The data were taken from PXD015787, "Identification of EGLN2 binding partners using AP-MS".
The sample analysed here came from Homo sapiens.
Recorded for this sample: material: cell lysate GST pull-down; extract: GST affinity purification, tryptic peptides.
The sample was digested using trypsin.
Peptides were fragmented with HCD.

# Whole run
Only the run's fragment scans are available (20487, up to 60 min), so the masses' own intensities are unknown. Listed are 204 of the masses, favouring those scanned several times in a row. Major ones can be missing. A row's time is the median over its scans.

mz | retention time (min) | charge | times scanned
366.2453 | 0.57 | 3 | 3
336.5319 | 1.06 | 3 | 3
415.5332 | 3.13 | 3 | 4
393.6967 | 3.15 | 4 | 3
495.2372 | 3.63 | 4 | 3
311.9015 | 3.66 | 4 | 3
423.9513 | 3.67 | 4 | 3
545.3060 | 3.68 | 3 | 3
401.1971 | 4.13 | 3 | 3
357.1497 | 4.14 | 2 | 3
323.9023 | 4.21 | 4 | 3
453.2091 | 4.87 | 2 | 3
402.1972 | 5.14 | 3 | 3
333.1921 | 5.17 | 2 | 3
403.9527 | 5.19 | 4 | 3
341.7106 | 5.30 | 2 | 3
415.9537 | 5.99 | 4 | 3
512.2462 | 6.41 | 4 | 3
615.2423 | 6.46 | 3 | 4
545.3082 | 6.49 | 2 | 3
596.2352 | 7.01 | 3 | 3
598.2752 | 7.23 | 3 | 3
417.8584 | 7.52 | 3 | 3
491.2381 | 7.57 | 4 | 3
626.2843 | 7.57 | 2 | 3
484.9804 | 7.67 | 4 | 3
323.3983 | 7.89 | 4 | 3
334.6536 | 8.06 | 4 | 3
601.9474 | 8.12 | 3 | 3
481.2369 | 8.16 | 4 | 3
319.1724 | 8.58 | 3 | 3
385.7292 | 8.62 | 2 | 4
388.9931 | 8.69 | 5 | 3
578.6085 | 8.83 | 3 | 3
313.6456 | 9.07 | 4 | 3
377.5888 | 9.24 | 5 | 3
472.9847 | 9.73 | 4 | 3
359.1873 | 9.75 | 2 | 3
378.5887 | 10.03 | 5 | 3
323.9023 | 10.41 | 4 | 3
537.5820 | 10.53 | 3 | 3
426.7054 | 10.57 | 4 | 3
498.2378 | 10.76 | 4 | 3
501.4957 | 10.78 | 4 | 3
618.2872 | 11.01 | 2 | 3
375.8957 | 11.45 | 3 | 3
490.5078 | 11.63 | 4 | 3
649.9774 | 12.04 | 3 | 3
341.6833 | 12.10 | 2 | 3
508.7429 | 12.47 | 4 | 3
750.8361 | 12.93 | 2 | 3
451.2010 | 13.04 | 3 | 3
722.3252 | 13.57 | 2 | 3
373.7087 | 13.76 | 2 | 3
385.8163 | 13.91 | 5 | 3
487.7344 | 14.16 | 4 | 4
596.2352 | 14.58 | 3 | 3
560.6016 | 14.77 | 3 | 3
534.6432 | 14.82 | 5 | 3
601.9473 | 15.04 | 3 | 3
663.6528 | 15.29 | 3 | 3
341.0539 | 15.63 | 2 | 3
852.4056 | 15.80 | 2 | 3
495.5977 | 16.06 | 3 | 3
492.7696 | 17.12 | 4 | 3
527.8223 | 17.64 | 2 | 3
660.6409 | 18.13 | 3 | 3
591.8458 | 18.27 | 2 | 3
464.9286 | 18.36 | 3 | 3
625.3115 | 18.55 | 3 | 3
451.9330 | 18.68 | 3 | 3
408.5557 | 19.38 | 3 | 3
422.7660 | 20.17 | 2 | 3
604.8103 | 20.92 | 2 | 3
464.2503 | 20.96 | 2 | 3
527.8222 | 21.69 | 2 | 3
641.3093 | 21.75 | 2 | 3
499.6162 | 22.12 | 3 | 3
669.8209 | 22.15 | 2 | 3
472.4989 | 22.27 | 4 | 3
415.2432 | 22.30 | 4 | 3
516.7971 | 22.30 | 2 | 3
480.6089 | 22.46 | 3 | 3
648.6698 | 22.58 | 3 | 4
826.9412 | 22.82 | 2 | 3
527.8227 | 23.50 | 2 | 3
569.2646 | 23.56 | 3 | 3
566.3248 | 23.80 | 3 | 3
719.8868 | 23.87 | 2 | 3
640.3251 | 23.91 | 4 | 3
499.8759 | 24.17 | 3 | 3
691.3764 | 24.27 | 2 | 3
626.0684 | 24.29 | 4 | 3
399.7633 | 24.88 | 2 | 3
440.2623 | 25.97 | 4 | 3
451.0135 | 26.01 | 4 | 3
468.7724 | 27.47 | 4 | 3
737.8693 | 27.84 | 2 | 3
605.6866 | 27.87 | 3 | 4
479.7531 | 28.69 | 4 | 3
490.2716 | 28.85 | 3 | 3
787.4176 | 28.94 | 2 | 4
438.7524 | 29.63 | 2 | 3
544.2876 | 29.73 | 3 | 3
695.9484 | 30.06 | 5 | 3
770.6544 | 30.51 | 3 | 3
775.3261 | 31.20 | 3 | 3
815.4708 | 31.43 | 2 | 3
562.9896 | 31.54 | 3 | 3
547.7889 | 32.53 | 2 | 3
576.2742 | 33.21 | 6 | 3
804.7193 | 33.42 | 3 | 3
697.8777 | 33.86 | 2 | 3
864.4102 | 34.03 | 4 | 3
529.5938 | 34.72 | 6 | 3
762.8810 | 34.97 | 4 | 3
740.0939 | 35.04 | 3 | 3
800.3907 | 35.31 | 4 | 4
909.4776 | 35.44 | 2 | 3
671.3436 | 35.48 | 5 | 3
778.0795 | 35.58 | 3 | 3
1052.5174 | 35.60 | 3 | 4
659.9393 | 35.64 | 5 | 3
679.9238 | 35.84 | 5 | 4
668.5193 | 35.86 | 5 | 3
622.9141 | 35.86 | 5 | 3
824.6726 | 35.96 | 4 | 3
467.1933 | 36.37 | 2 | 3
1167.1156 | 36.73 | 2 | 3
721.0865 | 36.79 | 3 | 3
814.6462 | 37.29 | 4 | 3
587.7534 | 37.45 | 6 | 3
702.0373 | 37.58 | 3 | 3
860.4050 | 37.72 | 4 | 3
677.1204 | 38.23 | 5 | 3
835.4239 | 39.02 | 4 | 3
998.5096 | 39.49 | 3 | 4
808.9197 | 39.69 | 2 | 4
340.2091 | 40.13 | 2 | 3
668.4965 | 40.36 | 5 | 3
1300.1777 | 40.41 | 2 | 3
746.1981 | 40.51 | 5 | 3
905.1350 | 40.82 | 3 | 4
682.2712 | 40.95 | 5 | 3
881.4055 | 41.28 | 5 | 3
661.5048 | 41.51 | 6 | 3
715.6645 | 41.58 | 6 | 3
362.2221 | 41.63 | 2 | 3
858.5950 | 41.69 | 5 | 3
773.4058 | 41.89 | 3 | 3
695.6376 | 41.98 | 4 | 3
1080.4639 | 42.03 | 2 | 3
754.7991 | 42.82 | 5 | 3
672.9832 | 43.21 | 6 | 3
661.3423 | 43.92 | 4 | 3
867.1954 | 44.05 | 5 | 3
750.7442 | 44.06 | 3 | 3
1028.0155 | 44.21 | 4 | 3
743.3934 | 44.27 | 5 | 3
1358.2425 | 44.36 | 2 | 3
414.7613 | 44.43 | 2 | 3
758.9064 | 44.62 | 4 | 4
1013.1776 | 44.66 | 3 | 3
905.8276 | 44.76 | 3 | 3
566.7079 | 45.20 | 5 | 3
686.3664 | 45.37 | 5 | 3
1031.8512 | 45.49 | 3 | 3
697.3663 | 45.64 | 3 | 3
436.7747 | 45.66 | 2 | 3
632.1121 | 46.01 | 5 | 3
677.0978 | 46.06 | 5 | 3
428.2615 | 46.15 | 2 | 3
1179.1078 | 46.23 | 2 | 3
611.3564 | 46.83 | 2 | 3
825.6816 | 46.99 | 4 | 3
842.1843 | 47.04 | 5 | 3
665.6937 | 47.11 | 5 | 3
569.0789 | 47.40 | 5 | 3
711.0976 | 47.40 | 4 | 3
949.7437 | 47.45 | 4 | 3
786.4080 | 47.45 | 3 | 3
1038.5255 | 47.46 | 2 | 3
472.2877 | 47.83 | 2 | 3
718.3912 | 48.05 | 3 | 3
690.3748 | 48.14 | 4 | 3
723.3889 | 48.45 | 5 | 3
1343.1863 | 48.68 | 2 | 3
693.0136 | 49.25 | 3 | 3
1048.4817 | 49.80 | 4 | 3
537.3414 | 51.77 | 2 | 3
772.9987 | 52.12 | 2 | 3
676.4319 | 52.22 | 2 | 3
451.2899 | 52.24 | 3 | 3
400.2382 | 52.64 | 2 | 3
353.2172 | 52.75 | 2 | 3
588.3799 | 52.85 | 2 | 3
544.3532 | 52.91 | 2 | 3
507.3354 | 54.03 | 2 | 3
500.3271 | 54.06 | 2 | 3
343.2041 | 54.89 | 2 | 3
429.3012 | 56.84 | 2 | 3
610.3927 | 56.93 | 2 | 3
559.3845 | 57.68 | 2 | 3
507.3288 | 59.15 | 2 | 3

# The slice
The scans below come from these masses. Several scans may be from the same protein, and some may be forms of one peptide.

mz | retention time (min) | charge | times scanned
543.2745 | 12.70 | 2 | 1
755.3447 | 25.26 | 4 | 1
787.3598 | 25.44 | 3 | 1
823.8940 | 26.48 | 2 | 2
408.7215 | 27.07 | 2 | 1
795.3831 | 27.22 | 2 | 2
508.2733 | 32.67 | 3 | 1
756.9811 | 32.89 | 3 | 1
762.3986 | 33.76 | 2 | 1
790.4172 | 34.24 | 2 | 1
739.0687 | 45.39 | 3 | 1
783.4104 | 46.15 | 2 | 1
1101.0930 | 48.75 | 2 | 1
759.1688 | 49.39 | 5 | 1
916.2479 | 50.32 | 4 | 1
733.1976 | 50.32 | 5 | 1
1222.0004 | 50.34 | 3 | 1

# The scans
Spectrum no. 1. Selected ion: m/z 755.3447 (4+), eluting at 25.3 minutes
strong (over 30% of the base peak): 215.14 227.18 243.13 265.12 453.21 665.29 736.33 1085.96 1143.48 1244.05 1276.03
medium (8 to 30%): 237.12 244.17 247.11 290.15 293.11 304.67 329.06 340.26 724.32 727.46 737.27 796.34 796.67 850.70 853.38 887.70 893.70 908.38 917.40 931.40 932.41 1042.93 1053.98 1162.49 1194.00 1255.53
Potential peptides:
1. LLLEYTDSSYEEKKYTM(+15.99)GDAPDYDR | 99%
Source protein: Glutathione S-transferase Mu 4 (GSTM4, Q03013) (or a close relative)
Assignments: 290.15 [y2 +DR], 453.21 [y3 +Y], 665.29 [y5 +PD], 736.33 [y6 +A], 908.38 [y8 +GD], 724.32 [y12++], 917.40 [y15++ +EEK], 1085.96 [y18++ +SSY], 1143.48 [y19++ +D], 1194.00 [y20++ +T], 796.34 [y20+++], 850.70 [y21+++ +Y], 893.70 [y22+++ +E], 931.40 [y23+++ +L], 227.18 [b2 +LL], 340.26 [b3 +L], 1255.53 [y11-CH4SO], 215.14 [int. LE-CO], 237.12 [int. YT-CO], 243.13 [int. LE], 247.11 [int. YT-H2O], 265.12 [int. YT], 293.11 [int. EY], 796.67 [y20+++ 13C]

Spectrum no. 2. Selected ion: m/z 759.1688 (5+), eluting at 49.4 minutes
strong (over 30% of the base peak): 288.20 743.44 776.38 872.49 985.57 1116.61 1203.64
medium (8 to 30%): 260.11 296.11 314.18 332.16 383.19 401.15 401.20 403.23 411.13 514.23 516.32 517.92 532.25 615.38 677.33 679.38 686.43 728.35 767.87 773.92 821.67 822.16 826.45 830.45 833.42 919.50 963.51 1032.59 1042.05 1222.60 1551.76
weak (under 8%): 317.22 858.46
Potential peptides:
1. VC(+57.02)YSPDFEKLKPEYLEELPTMMQHFSQFLGK | 90%
Source protein: Glutathione S-transferase Mu 4 (GSTM4, Q03013)
Assignments: 317.22 [y3 +LGK], 679.38 [y6 +SQF], 826.45 [y7 +F], 963.51 [y8 +H], 1222.60 [y10 +MQ], 677.33 [y11++ +M], 1551.76 [y13 +PT], 776.38 [y13++], 517.92 [y13+++], 260.11 [b2 +VC(+57.02)], 767.87 [y13-NH3++], 411.13 [int. C(+57.02)YS]
Probably co-isolated: AEISMLEGAVLDIR, 2+, precursor 758.91. Ions: 288.20 [y2], 401.20 [b4], 516.32 [y4], 532.25 [b5], 615.38 [y5], 743.44 [y7], 872.49 [y8], 985.57 [y9], 1116.61 [y10], 1203.64 [y11]

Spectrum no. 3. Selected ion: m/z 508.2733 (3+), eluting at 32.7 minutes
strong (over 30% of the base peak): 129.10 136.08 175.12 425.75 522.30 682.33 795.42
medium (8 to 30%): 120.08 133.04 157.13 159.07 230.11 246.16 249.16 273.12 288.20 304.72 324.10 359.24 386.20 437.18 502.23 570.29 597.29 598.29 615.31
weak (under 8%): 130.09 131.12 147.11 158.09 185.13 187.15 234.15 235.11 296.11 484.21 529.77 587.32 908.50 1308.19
Potential peptides:
1. ITQSNAILC(+57.02)YIAR | 99%
Source protein: Glutathione S-transferase Mu 4 (GSTM4, Q03013) (or a close relative)
Assignments: 175.12 [y1 +R], 246.16 [y2 +A], 359.24 [y3 +I], 522.30 [y4 +Y], 682.33 [y5 +C(+57.02)], 795.42 [y6 +L], 908.50 [y7 +I], 615.31 [b6], 158.09 [y1-NH3], 597.29 [b6-H2O], 598.29 [b6-NH3], 187.15 [a2], 157.13 [int. AI-CO], 185.13 [int. AI], 230.11 [int. TQ], 273.12 [int. SNA], 296.11 [int. C(+57.02)Y-CO], 324.10 [int. C(+57.02)Y], 386.20 [int. SNAI], 437.18 [int. LC(+57.02)Y], 133.04 [imm. C(cam)], 136.08 [imm. Y]

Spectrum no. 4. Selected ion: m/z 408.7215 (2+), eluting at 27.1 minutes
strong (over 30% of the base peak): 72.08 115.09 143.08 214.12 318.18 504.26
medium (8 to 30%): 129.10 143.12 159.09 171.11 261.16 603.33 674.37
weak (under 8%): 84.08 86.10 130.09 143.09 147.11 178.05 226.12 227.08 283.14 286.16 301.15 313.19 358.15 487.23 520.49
Potential peptides:
1. (+43.01)-VAVWGNK | 90%
Source protein: Glutathione S-transferase Mu 4 (GSTM4, Q03013)
Assignments: 147.11 [y1 +K], 261.16 [y2 +N], 318.18 [y3 +G], 504.26 [y4 +W], 603.33 [y5 +V], 674.37 [y6 +A], 143.08 [b1 +(+43.01)-V], 214.12 [b2 +A], 313.19 [b3 +V], 129.10 [y1-H2O], 130.09 [y1-NH3], 301.15 [y3-NH3], 487.23 [y4-NH3], 115.09 [a1], 143.12 [int. AV-CO], 171.11 [int. AV], 286.16 [int. VW], 358.15 [int. WGN], 72.08 [imm. V], 84.08 [imm. K-NH3], 159.09 [imm. W]

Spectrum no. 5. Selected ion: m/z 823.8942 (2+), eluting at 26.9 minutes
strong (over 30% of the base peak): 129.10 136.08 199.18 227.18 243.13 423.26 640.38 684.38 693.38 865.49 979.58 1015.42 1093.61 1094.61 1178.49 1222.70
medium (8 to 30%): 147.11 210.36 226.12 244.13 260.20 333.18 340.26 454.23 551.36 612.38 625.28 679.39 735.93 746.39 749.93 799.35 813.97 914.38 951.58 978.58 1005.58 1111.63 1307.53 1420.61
Potential peptides:
1. LLLEYTDSSYEE(+57.02)K | 70%
2. anything else | 30%
Source protein: Glutathione S-transferase Mu 4 (GSTM4, Q03013) (or a close relative), if the peptide is right
Assignments: 147.11 [y1 +K], 333.18 [y2 +E(+57.02)], 625.28 [y4 +YE], 799.35 [y6 +SS], 914.38 [y7 +D], 1015.42 [y8 +T], 1178.49 [y9 +Y], 1307.53 [y10 +E], 1420.61 [y11 +L], 227.18 [b2 +LL], 340.26 [b3 +L], 129.10 [y1-H2O], 199.18 [a2], 136.08 [imm. Y]

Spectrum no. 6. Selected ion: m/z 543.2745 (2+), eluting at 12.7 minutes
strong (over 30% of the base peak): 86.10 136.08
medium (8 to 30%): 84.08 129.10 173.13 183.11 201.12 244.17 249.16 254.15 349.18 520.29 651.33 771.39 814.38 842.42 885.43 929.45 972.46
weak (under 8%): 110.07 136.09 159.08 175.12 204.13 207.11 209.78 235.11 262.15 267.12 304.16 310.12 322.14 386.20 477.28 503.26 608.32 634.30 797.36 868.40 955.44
Potential peptides:
1. ISAYMK(+43.01)SSR | 90%
Source protein: Glutathione S-transferase Mu 4 (GSTM4, Q03013) (or a close relative)
Assignments: 175.12 [y1 +R], 262.15 [y2 +S], 349.18 [y3 +S], 520.29 [y4 +K(+43.01)], 651.33 [y5 +M], 814.38 [y6 +Y], 885.43 [y7 +A], 972.46 [y8 +S], 201.12 [b2 +IS], 503.26 [y4-NH3], 634.30 [y5-NH3], 797.36 [y6-NH3], 868.40 [y7-NH3], 955.44 [y8-NH3], 183.11 [b2-H2O], 254.15 [b3-H2O], 173.13 [a2], 244.17 [a3], 159.08 [int. SA], 207.11 [int. AY-CO], 235.11 [int. AY], 322.14 [int. SAY], 86.10 [imm. L/I], 136.08 [imm. Y]

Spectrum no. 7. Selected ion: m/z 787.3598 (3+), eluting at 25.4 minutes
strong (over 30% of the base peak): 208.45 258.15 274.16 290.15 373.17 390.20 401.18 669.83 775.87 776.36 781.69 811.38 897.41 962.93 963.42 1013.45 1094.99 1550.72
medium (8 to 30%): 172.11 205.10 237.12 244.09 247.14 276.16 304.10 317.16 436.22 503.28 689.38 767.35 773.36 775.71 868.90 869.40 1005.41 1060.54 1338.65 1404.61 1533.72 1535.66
Potential peptides:
1. (+43.01)-KYTMGDAPDYDRSQWLNEK | 85%
2. anything else | 15%
Source protein: Glutathione S-transferase Mu 4 (GSTM4, Q03013) (or a close relative)
Assignments: 276.16 [y2 +EK], 390.20 [y3 +N], 503.28 [y4 +L], 689.38 [y5 +W], 1060.54 [y8 +RSQ], 1338.65 [y10 +YD], 669.83 [y10++], 1550.72 [y12 +PD], 775.87 [y12++], 811.38 [y13++ +A], 868.90 [y14++ +D], 897.41 [y15++ +G], 962.93 [y16++ +M], 1013.45 [y17++ +T], 1094.99 [y18++ +Y], 172.11 [b1 +(+43.01)-K], 436.22 [b3 +YT], 258.15 [y2-H2O], 373.17 [y3-NH3], 1533.72 [y12-NH3], 767.35 [y12-NH3++], 317.16 [b2-H2O], 1005.41 [b9-NH3], 781.69 [precursor-NH3+++], 244.09 [int. NE], 304.10 [int. MGD], 776.36 [y12++ 13C]

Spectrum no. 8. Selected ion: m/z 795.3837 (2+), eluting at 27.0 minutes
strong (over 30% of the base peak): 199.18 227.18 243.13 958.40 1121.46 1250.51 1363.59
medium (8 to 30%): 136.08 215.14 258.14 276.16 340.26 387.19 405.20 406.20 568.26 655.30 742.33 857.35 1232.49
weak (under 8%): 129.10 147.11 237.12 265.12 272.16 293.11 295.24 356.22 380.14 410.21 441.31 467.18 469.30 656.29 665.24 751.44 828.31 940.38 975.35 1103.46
Potential peptides:
1. LLLEYTDSSYEEK | 99%
Source protein: Glutathione S-transferase Mu 4 (GSTM4, Q03013) (or a close relative)
Assignments: 147.11 [y1 +K], 276.16 [y2 +E], 405.20 [y3 +E], 568.26 [y4 +Y], 655.30 [y5 +S], 742.33 [y6 +S], 857.35 [y7 +D], 958.40 [y8 +T], 1121.46 [y9 +Y], 1250.51 [y10 +E], 1363.59 [y11 +L], 227.18 [b2 +LL], 340.26 [b3 +L], 469.30 [b4 +E], 129.10 [y1-H2O], 258.14 [y2-H2O], 387.19 [y3-H2O], 940.38 [y8-H2O], 1103.46 [y9-H2O], 1232.49 [y10-H2O], 199.18 [a2], 441.31 [a4], 215.14 [int. LE-CO], 237.12 [int. YT-CO], 243.13 [int. LE], 265.12 [int. YT], 293.11 [int. EY], 356.22 [int. LLE], 380.14 [int. YTD], 406.20 [int. LEY], 136.08 [imm. Y]

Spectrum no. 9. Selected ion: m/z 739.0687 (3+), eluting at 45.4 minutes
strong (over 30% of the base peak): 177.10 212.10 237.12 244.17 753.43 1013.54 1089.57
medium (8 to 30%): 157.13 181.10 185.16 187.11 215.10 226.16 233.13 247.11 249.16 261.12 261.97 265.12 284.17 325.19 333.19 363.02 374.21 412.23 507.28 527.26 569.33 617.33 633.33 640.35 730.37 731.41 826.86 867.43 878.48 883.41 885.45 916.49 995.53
Potential peptides:
1. (+57.02)-FKLGLDFPNLPYLIDGAHK | 45%
2. FK(+57.02)LGLDFPNLPYLIDGAHK | 25%
3. anything else | 30%
These differ only in where the modification sits.
Source protein: Glutathione S-transferase Mu 4 (GSTM4, Q03013) (or a close relative), if the peptide is right
Assignments under the best match: 284.17 [y2 +HK], 412.23 [y4 +GA], 527.26 [y5 +D], 640.35 [y6 +I], 753.43 [y7 +L], 916.49 [y8 +Y], 1013.54 [y9 +P], 507.28 [y9++], 333.19 [b2 +(+57.02)-FK], 731.41 [b6], 878.48 [b7 +F], 1089.57 [b9 +PN], 995.53 [y9-H2O], 177.10 [a1], 212.10 [int. PN], 233.13 [int. PY-CO], 261.12 [int. PY], 325.19 [int. PNL], 374.21 [int. LPY]

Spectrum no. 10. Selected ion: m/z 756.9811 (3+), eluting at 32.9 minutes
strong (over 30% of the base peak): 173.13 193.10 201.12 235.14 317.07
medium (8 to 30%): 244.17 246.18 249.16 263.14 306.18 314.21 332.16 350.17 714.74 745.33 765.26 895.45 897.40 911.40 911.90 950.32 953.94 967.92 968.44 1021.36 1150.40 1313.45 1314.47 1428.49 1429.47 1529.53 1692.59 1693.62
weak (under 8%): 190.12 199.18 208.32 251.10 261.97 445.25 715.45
Potential peptides:
1. C(+57.02)EDTWSGC(+57.02)IM(+15.99)GDTGYYLPK | 60%
2. anything else | 40%
Source protein: Disintegrin and metalloproteinase domain-containing protein 22 (ADAM22, Q9P0K1), if the peptide is right
Assignments: 244.17 [y2 +PK], 1313.45 [b11], 1428.49 [b12 +D], 1529.53 [b13 +T]

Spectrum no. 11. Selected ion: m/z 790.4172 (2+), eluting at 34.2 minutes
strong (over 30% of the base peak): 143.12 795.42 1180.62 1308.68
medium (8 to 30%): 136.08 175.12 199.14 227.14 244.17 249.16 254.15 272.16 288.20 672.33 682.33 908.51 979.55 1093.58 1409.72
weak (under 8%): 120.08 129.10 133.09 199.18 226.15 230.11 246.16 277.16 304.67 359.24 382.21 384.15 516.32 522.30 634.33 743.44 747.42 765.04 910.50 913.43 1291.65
Relative to scan 3, the neutral mass is about 57.02 Da heavier. The peaks in common include scan 3's y1, y2, y3, y4, y5, y6 and y7. Shifted by that mass: that scan's b6 to 672.33.
Potential peptides:
1. (+57.02)-ITQSNAILC(+57.02)YIAR | 85%
2. anything else | 15%
Source protein: Glutathione S-transferase Mu 4 (GSTM4, Q03013) (or a close relative)
Assignments: 175.12 [y1 +R], 246.16 [y2 +A], 359.24 [y3 +I], 522.30 [y4 +Y], 682.33 [y5 +C(+57.02)], 795.42 [y6 +L], 908.51 [y7 +I], 979.55 [y8 +A], 1093.58 [y9 +N], 1180.62 [y10 +S], 1308.68 [y11 +Q], 1409.72 [y12 +T], 272.16 [b2 +(+57.02)-IT], 672.33 [b6], 1291.65 [y11-NH3], 254.15 [b2-H2O], 382.21 [b3-H2O], 143.12 [a1], 244.17 [a2], 230.11 [int. TQ], 249.16 [int. YI-CO], 277.16 [int. YI], 136.08 [imm. Y]

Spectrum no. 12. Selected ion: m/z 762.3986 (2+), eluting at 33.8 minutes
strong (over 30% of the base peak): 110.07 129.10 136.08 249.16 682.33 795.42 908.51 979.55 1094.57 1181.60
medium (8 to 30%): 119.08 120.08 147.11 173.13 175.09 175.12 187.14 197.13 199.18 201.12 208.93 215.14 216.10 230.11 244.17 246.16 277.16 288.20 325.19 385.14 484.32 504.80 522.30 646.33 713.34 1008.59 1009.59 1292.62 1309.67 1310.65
Relative to scan 3, the neutral mass is about 0.98 Da heavier. Shared peaks include scan 3's y1, y2, y4, y5, y6 and y7.
Potential peptides:
1. ITQSN(+0.98)AILC(+57.02)YIAR | 99%
Source protein: Glutathione S-transferase Mu 4 (GSTM4, Q03013) (or a close relative)
Assignments: 175.12 [y1 +R], 246.16 [y2 +A], 522.30 [y4 +YI], 682.33 [y5 +C(+57.02)], 795.42 [y6 +L], 908.51 [y7 +I], 979.55 [y8 +A], 1094.57 [y9 +N(+0.98)], 1181.60 [y10 +S], 1309.67 [y11 +Q], 215.14 [b2 +IT], 646.33 [y11-H2O++], 197.13 [b2-H2O], 325.19 [b3-H2O], 187.14 [a2], 216.10 [int. QS], 230.11 [int. TQ], 249.16 [int. YI-CO], 277.16 [int. YI], 136.08 [imm. Y]

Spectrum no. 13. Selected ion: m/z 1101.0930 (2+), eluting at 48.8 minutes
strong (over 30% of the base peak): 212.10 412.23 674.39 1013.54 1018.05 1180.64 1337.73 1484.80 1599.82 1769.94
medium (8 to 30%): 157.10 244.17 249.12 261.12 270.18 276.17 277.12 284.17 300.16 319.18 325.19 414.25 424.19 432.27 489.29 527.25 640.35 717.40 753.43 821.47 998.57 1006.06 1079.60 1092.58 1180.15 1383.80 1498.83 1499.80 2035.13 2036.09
Potential peptides:
1. (+43.01)-FKLGLDFPNLPYLIDGAHK | 50%
2. FK(+43.01)LGLDFPNLPYLIDGAHK | 35%
These differ only in where the modification sits.
Source protein: Glutathione S-transferase Mu 4 (GSTM4, Q03013) (or a close relative)
Assignments under the best match: 284.17 [y2 +HK], 412.23 [y4 +GA], 527.25 [y5 +D], 640.35 [y6 +I], 753.43 [y7 +L], 1013.54 [y9 +PY], 1337.73 [y12 +PNL], 1484.80 [y13 +F], 1599.82 [y14 +D], 1769.94 [y16 +GL], 1006.06 [y18++ +KL], 319.18 [b2 +(+43.01)-FK], 432.27 [b3 +L], 489.29 [b4 +G], 717.40 [b6 +LD], 414.25 [b3-H2O], 1092.58 [precursor-NH3++], 212.10 [int. PN], 261.12 [int. PY], 325.19 [int. PNL]

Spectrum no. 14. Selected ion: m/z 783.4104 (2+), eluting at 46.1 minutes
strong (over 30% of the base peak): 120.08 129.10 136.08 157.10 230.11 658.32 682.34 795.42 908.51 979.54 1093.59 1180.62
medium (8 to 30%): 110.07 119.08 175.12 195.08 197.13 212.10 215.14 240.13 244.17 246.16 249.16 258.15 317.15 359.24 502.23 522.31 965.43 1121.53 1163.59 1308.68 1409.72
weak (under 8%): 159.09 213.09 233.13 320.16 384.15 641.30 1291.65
Relative to scan 11, the neutral mass is about 14.01 Da lighter. Recurring here: scan 11's y5, y6, y7, y8, y9, y10, y11 and y12. Shifted by that mass: that scan's b2 to 258.15, b6 to 658.32.
Potential peptides:
1. (+43.01)-ITQSNAILC(+57.02)YIAR | 85%
2. anything else | 15%
Source protein: Glutathione S-transferase Mu 4 (GSTM4, Q03013) (or a close relative)
Assignments: 175.12 [y1 +R], 246.16 [y2 +A], 359.24 [y3 +I], 522.31 [y4 +Y], 682.34 [y5 +C(+57.02)], 795.42 [y6 +L], 908.51 [y7 +I], 979.54 [y8 +A], 1093.59 [y9 +N], 1180.62 [y10 +S], 1308.68 [y11 +Q], 1409.72 [y12 +T], 157.10 [b1 +(+43.01)-I], 258.15 [b2 +T], 658.32 [b6], 1163.59 [y10-NH3], 1291.65 [y11-NH3], 240.13 [b2-H2O], 641.30 [b6-NH3], 129.10 [a1], 212.10 [int. TQ-H2O], 230.11 [int. TQ], 317.15 [int. TQS], 136.08 [imm. Y]

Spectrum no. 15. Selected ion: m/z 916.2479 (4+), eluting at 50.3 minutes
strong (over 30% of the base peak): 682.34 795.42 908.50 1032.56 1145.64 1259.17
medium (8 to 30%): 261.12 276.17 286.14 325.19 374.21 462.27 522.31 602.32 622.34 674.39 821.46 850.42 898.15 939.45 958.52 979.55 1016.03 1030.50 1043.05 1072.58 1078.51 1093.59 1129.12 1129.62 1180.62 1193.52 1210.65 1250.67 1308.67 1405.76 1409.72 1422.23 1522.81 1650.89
Relative to scan 11, the neutral mass is about 2082.14 Da heavier. The peaks in common include scan 11's y5, y6, y7, y8, y9, y10, y11 and y12.
Potential peptides:
1. FKLGLDFPNLPYLIDGAHKITQSNAILC(+57.02)YIAR | 99%
Source protein: Glutathione S-transferase Mu 4 (GSTM4, Q03013) (or a close relative)
Assignments: 522.31 [y4], 682.34 [y5 +C(+57.02)], 795.42 [y6 +L], 908.50 [y7 +I], 979.55 [y8 +A], 1093.59 [y9 +N], 1180.62 [y10 +S], 1308.67 [y11 +Q], 1409.72 [y12 +T], 1522.81 [y13 +I], 1650.89 [y14 +K], 958.52 [y17++ +GAH], 1016.03 [y18++ +D], 1072.58 [y19++ +I], 1129.12 [y20++ +L], 1210.65 [y21++ +Y], 1259.17 [y22++ +P], 1129.62 [y30+++], 276.17 [b2 +FK], 674.39 [b6], 821.46 [b7 +F], 1032.56 [b9 +PN], 1145.64 [b10 +L], 1405.76 [b12 +PY], 1250.67 [y22-NH3++], 261.12 [int. PY], 286.14 [int. GLD], 325.19 [int. PNL], 374.21 [int. LPY], 602.32 [int. PYLID]

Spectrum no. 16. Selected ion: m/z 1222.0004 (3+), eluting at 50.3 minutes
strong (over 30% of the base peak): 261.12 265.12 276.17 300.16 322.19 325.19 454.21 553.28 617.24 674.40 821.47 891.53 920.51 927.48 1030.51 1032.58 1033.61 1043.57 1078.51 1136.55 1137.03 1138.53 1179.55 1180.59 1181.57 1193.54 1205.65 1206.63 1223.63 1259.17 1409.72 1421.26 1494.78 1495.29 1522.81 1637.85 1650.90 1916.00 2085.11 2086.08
Potential peptides:
1. FKLGLDFPNLPYLIDGAHKITQSNAILC(+57.02)YIAR selected as M+2 | 90%
Source protein: Glutathione S-transferase Mu 4 (GSTM4, Q03013) (or a close relative)
Assignments: 1409.72 [y12], 1522.81 [y13 +I], 1650.90 [y14 +K], 1916.00 [y17 +GAH], 1259.17 [y22++], 1421.26 [y25++ +PNL], 1494.78 [y26++ +F], 276.17 [b2 +FK], 674.40 [b6], 821.47 [b7 +F], 325.19 [int. PNL], 1495.29 [y26++ 13C]

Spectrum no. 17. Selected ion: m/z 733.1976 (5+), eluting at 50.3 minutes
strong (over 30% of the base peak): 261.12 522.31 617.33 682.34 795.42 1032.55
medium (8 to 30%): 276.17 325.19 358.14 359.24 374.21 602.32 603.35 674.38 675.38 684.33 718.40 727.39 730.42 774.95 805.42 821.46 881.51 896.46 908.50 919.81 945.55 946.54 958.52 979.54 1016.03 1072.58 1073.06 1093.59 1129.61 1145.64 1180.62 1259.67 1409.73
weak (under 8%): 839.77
The same neutral mass as scan 15, at another charge and at about the same time. The peaks in common include that scan's y8, y9, y10, y12, y17++, y18++, y19++ and y30+++.
Potential peptides:
1. FKLGLDFPNLPYLIDGAHKITQSNAILC(+57.02)YIAR | 99%
Source protein: Glutathione S-transferase Mu 4 (GSTM4, Q03013) (or a close relative)
Assignments: 359.24 [y3 +IAR], 522.31 [y4 +Y], 682.34 [y5 +C(+57.02)], 795.42 [y6 +L], 908.50 [y7 +I], 979.54 [y8 +A], 1093.59 [y9 +N], 1180.62 [y10 +S], 1409.73 [y12 +TQ], 958.52 [y17++], 1016.03 [y18++ +D], 1072.58 [y19++ +I], 839.77 [y22+++ +PYL], 1129.61 [y30+++], 276.17 [b2 +FK], 674.38 [b6], 821.46 [b7 +F], 1032.55 [b9 +PN], 1145.64 [b10 +L], 261.12 [int. PY], 325.19 [int. PNL], 374.21 [int. LPY], 602.32 [int. PYLID]

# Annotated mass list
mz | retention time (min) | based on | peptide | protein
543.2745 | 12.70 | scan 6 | ISAYMK(+43.01)SSR | GSTM4 (or a close relative)
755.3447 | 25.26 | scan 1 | LLLEYTDSSYEEKKYTM(+15.99)GDAPDYDR | GSTM4 (or a close relative)
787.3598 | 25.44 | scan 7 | (+43.01)-KYTMGDAPDYDRSQWLNEK | GSTM4 (or a close relative)
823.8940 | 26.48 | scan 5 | LLLEYTDSSYEE(+57.02)K (uncertain) | GSTM4 (or a close relative), if the peptide is right
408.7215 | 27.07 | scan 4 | (+43.01)-VAVWGNK | GSTM4
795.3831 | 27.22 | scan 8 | LLLEYTDSSYEEK | GSTM4 (or a close relative)
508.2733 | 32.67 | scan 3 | ITQSNAILC(+57.02)YIAR | GSTM4 (or a close relative)
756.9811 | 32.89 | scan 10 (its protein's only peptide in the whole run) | C(+57.02)EDTWSGC(+57.02)IM(+15.99)GDTGYYLPK (uncertain) | ADAM22, if the peptide is right (rests on one peptide)
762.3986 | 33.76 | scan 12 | ITQSN(+0.98)AILC(+57.02)YIAR | GSTM4 (or a close relative)
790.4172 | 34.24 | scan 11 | (+57.02)-ITQSNAILC(+57.02)YIAR | GSTM4 (or a close relative)
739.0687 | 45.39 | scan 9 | (+57.02)-FKLGLDFPNLPYLIDGAHK (only a guess) | GSTM4 (or a close relative), if the peptide is right
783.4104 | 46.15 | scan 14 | (+43.01)-ITQSNAILC(+57.02)YIAR | GSTM4 (or a close relative)
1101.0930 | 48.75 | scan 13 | (+43.01)-FKLGLDFPNLPYLIDGAHK (site uncertain) | GSTM4 (or a close relative)
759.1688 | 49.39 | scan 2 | VC(+57.02)YSPDFEKLKPEYLEELPTMMQHFSQFLGK | GSTM4
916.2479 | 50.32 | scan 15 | FKLGLDFPNLPYLIDGAHKITQSNAILC(+57.02)YIAR | GSTM4 (or a close relative)
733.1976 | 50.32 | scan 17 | FKLGLDFPNLPYLIDGAHKITQSNAILC(+57.02)YIAR | GSTM4 (or a close relative)
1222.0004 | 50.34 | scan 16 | FKLGLDFPNLPYLIDGAHKITQSNAILC(+57.02)YIAR selected as M+2 | GSTM4 (or a close relative)

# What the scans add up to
- Scans 1, 2, 3, 4, 6, 7, 8, 11, 12, 13, 14, 15, 16 and 17: 9 peptides of Glutathione S-transferase Mu 4 (GSTM4, Q03013). These scans cover residues 19-82, 114-144, 194-202 and 212-218 of its 218 residues. 7 of the peptides could also come from a close relative. Scans 5 and 9 may belong here too.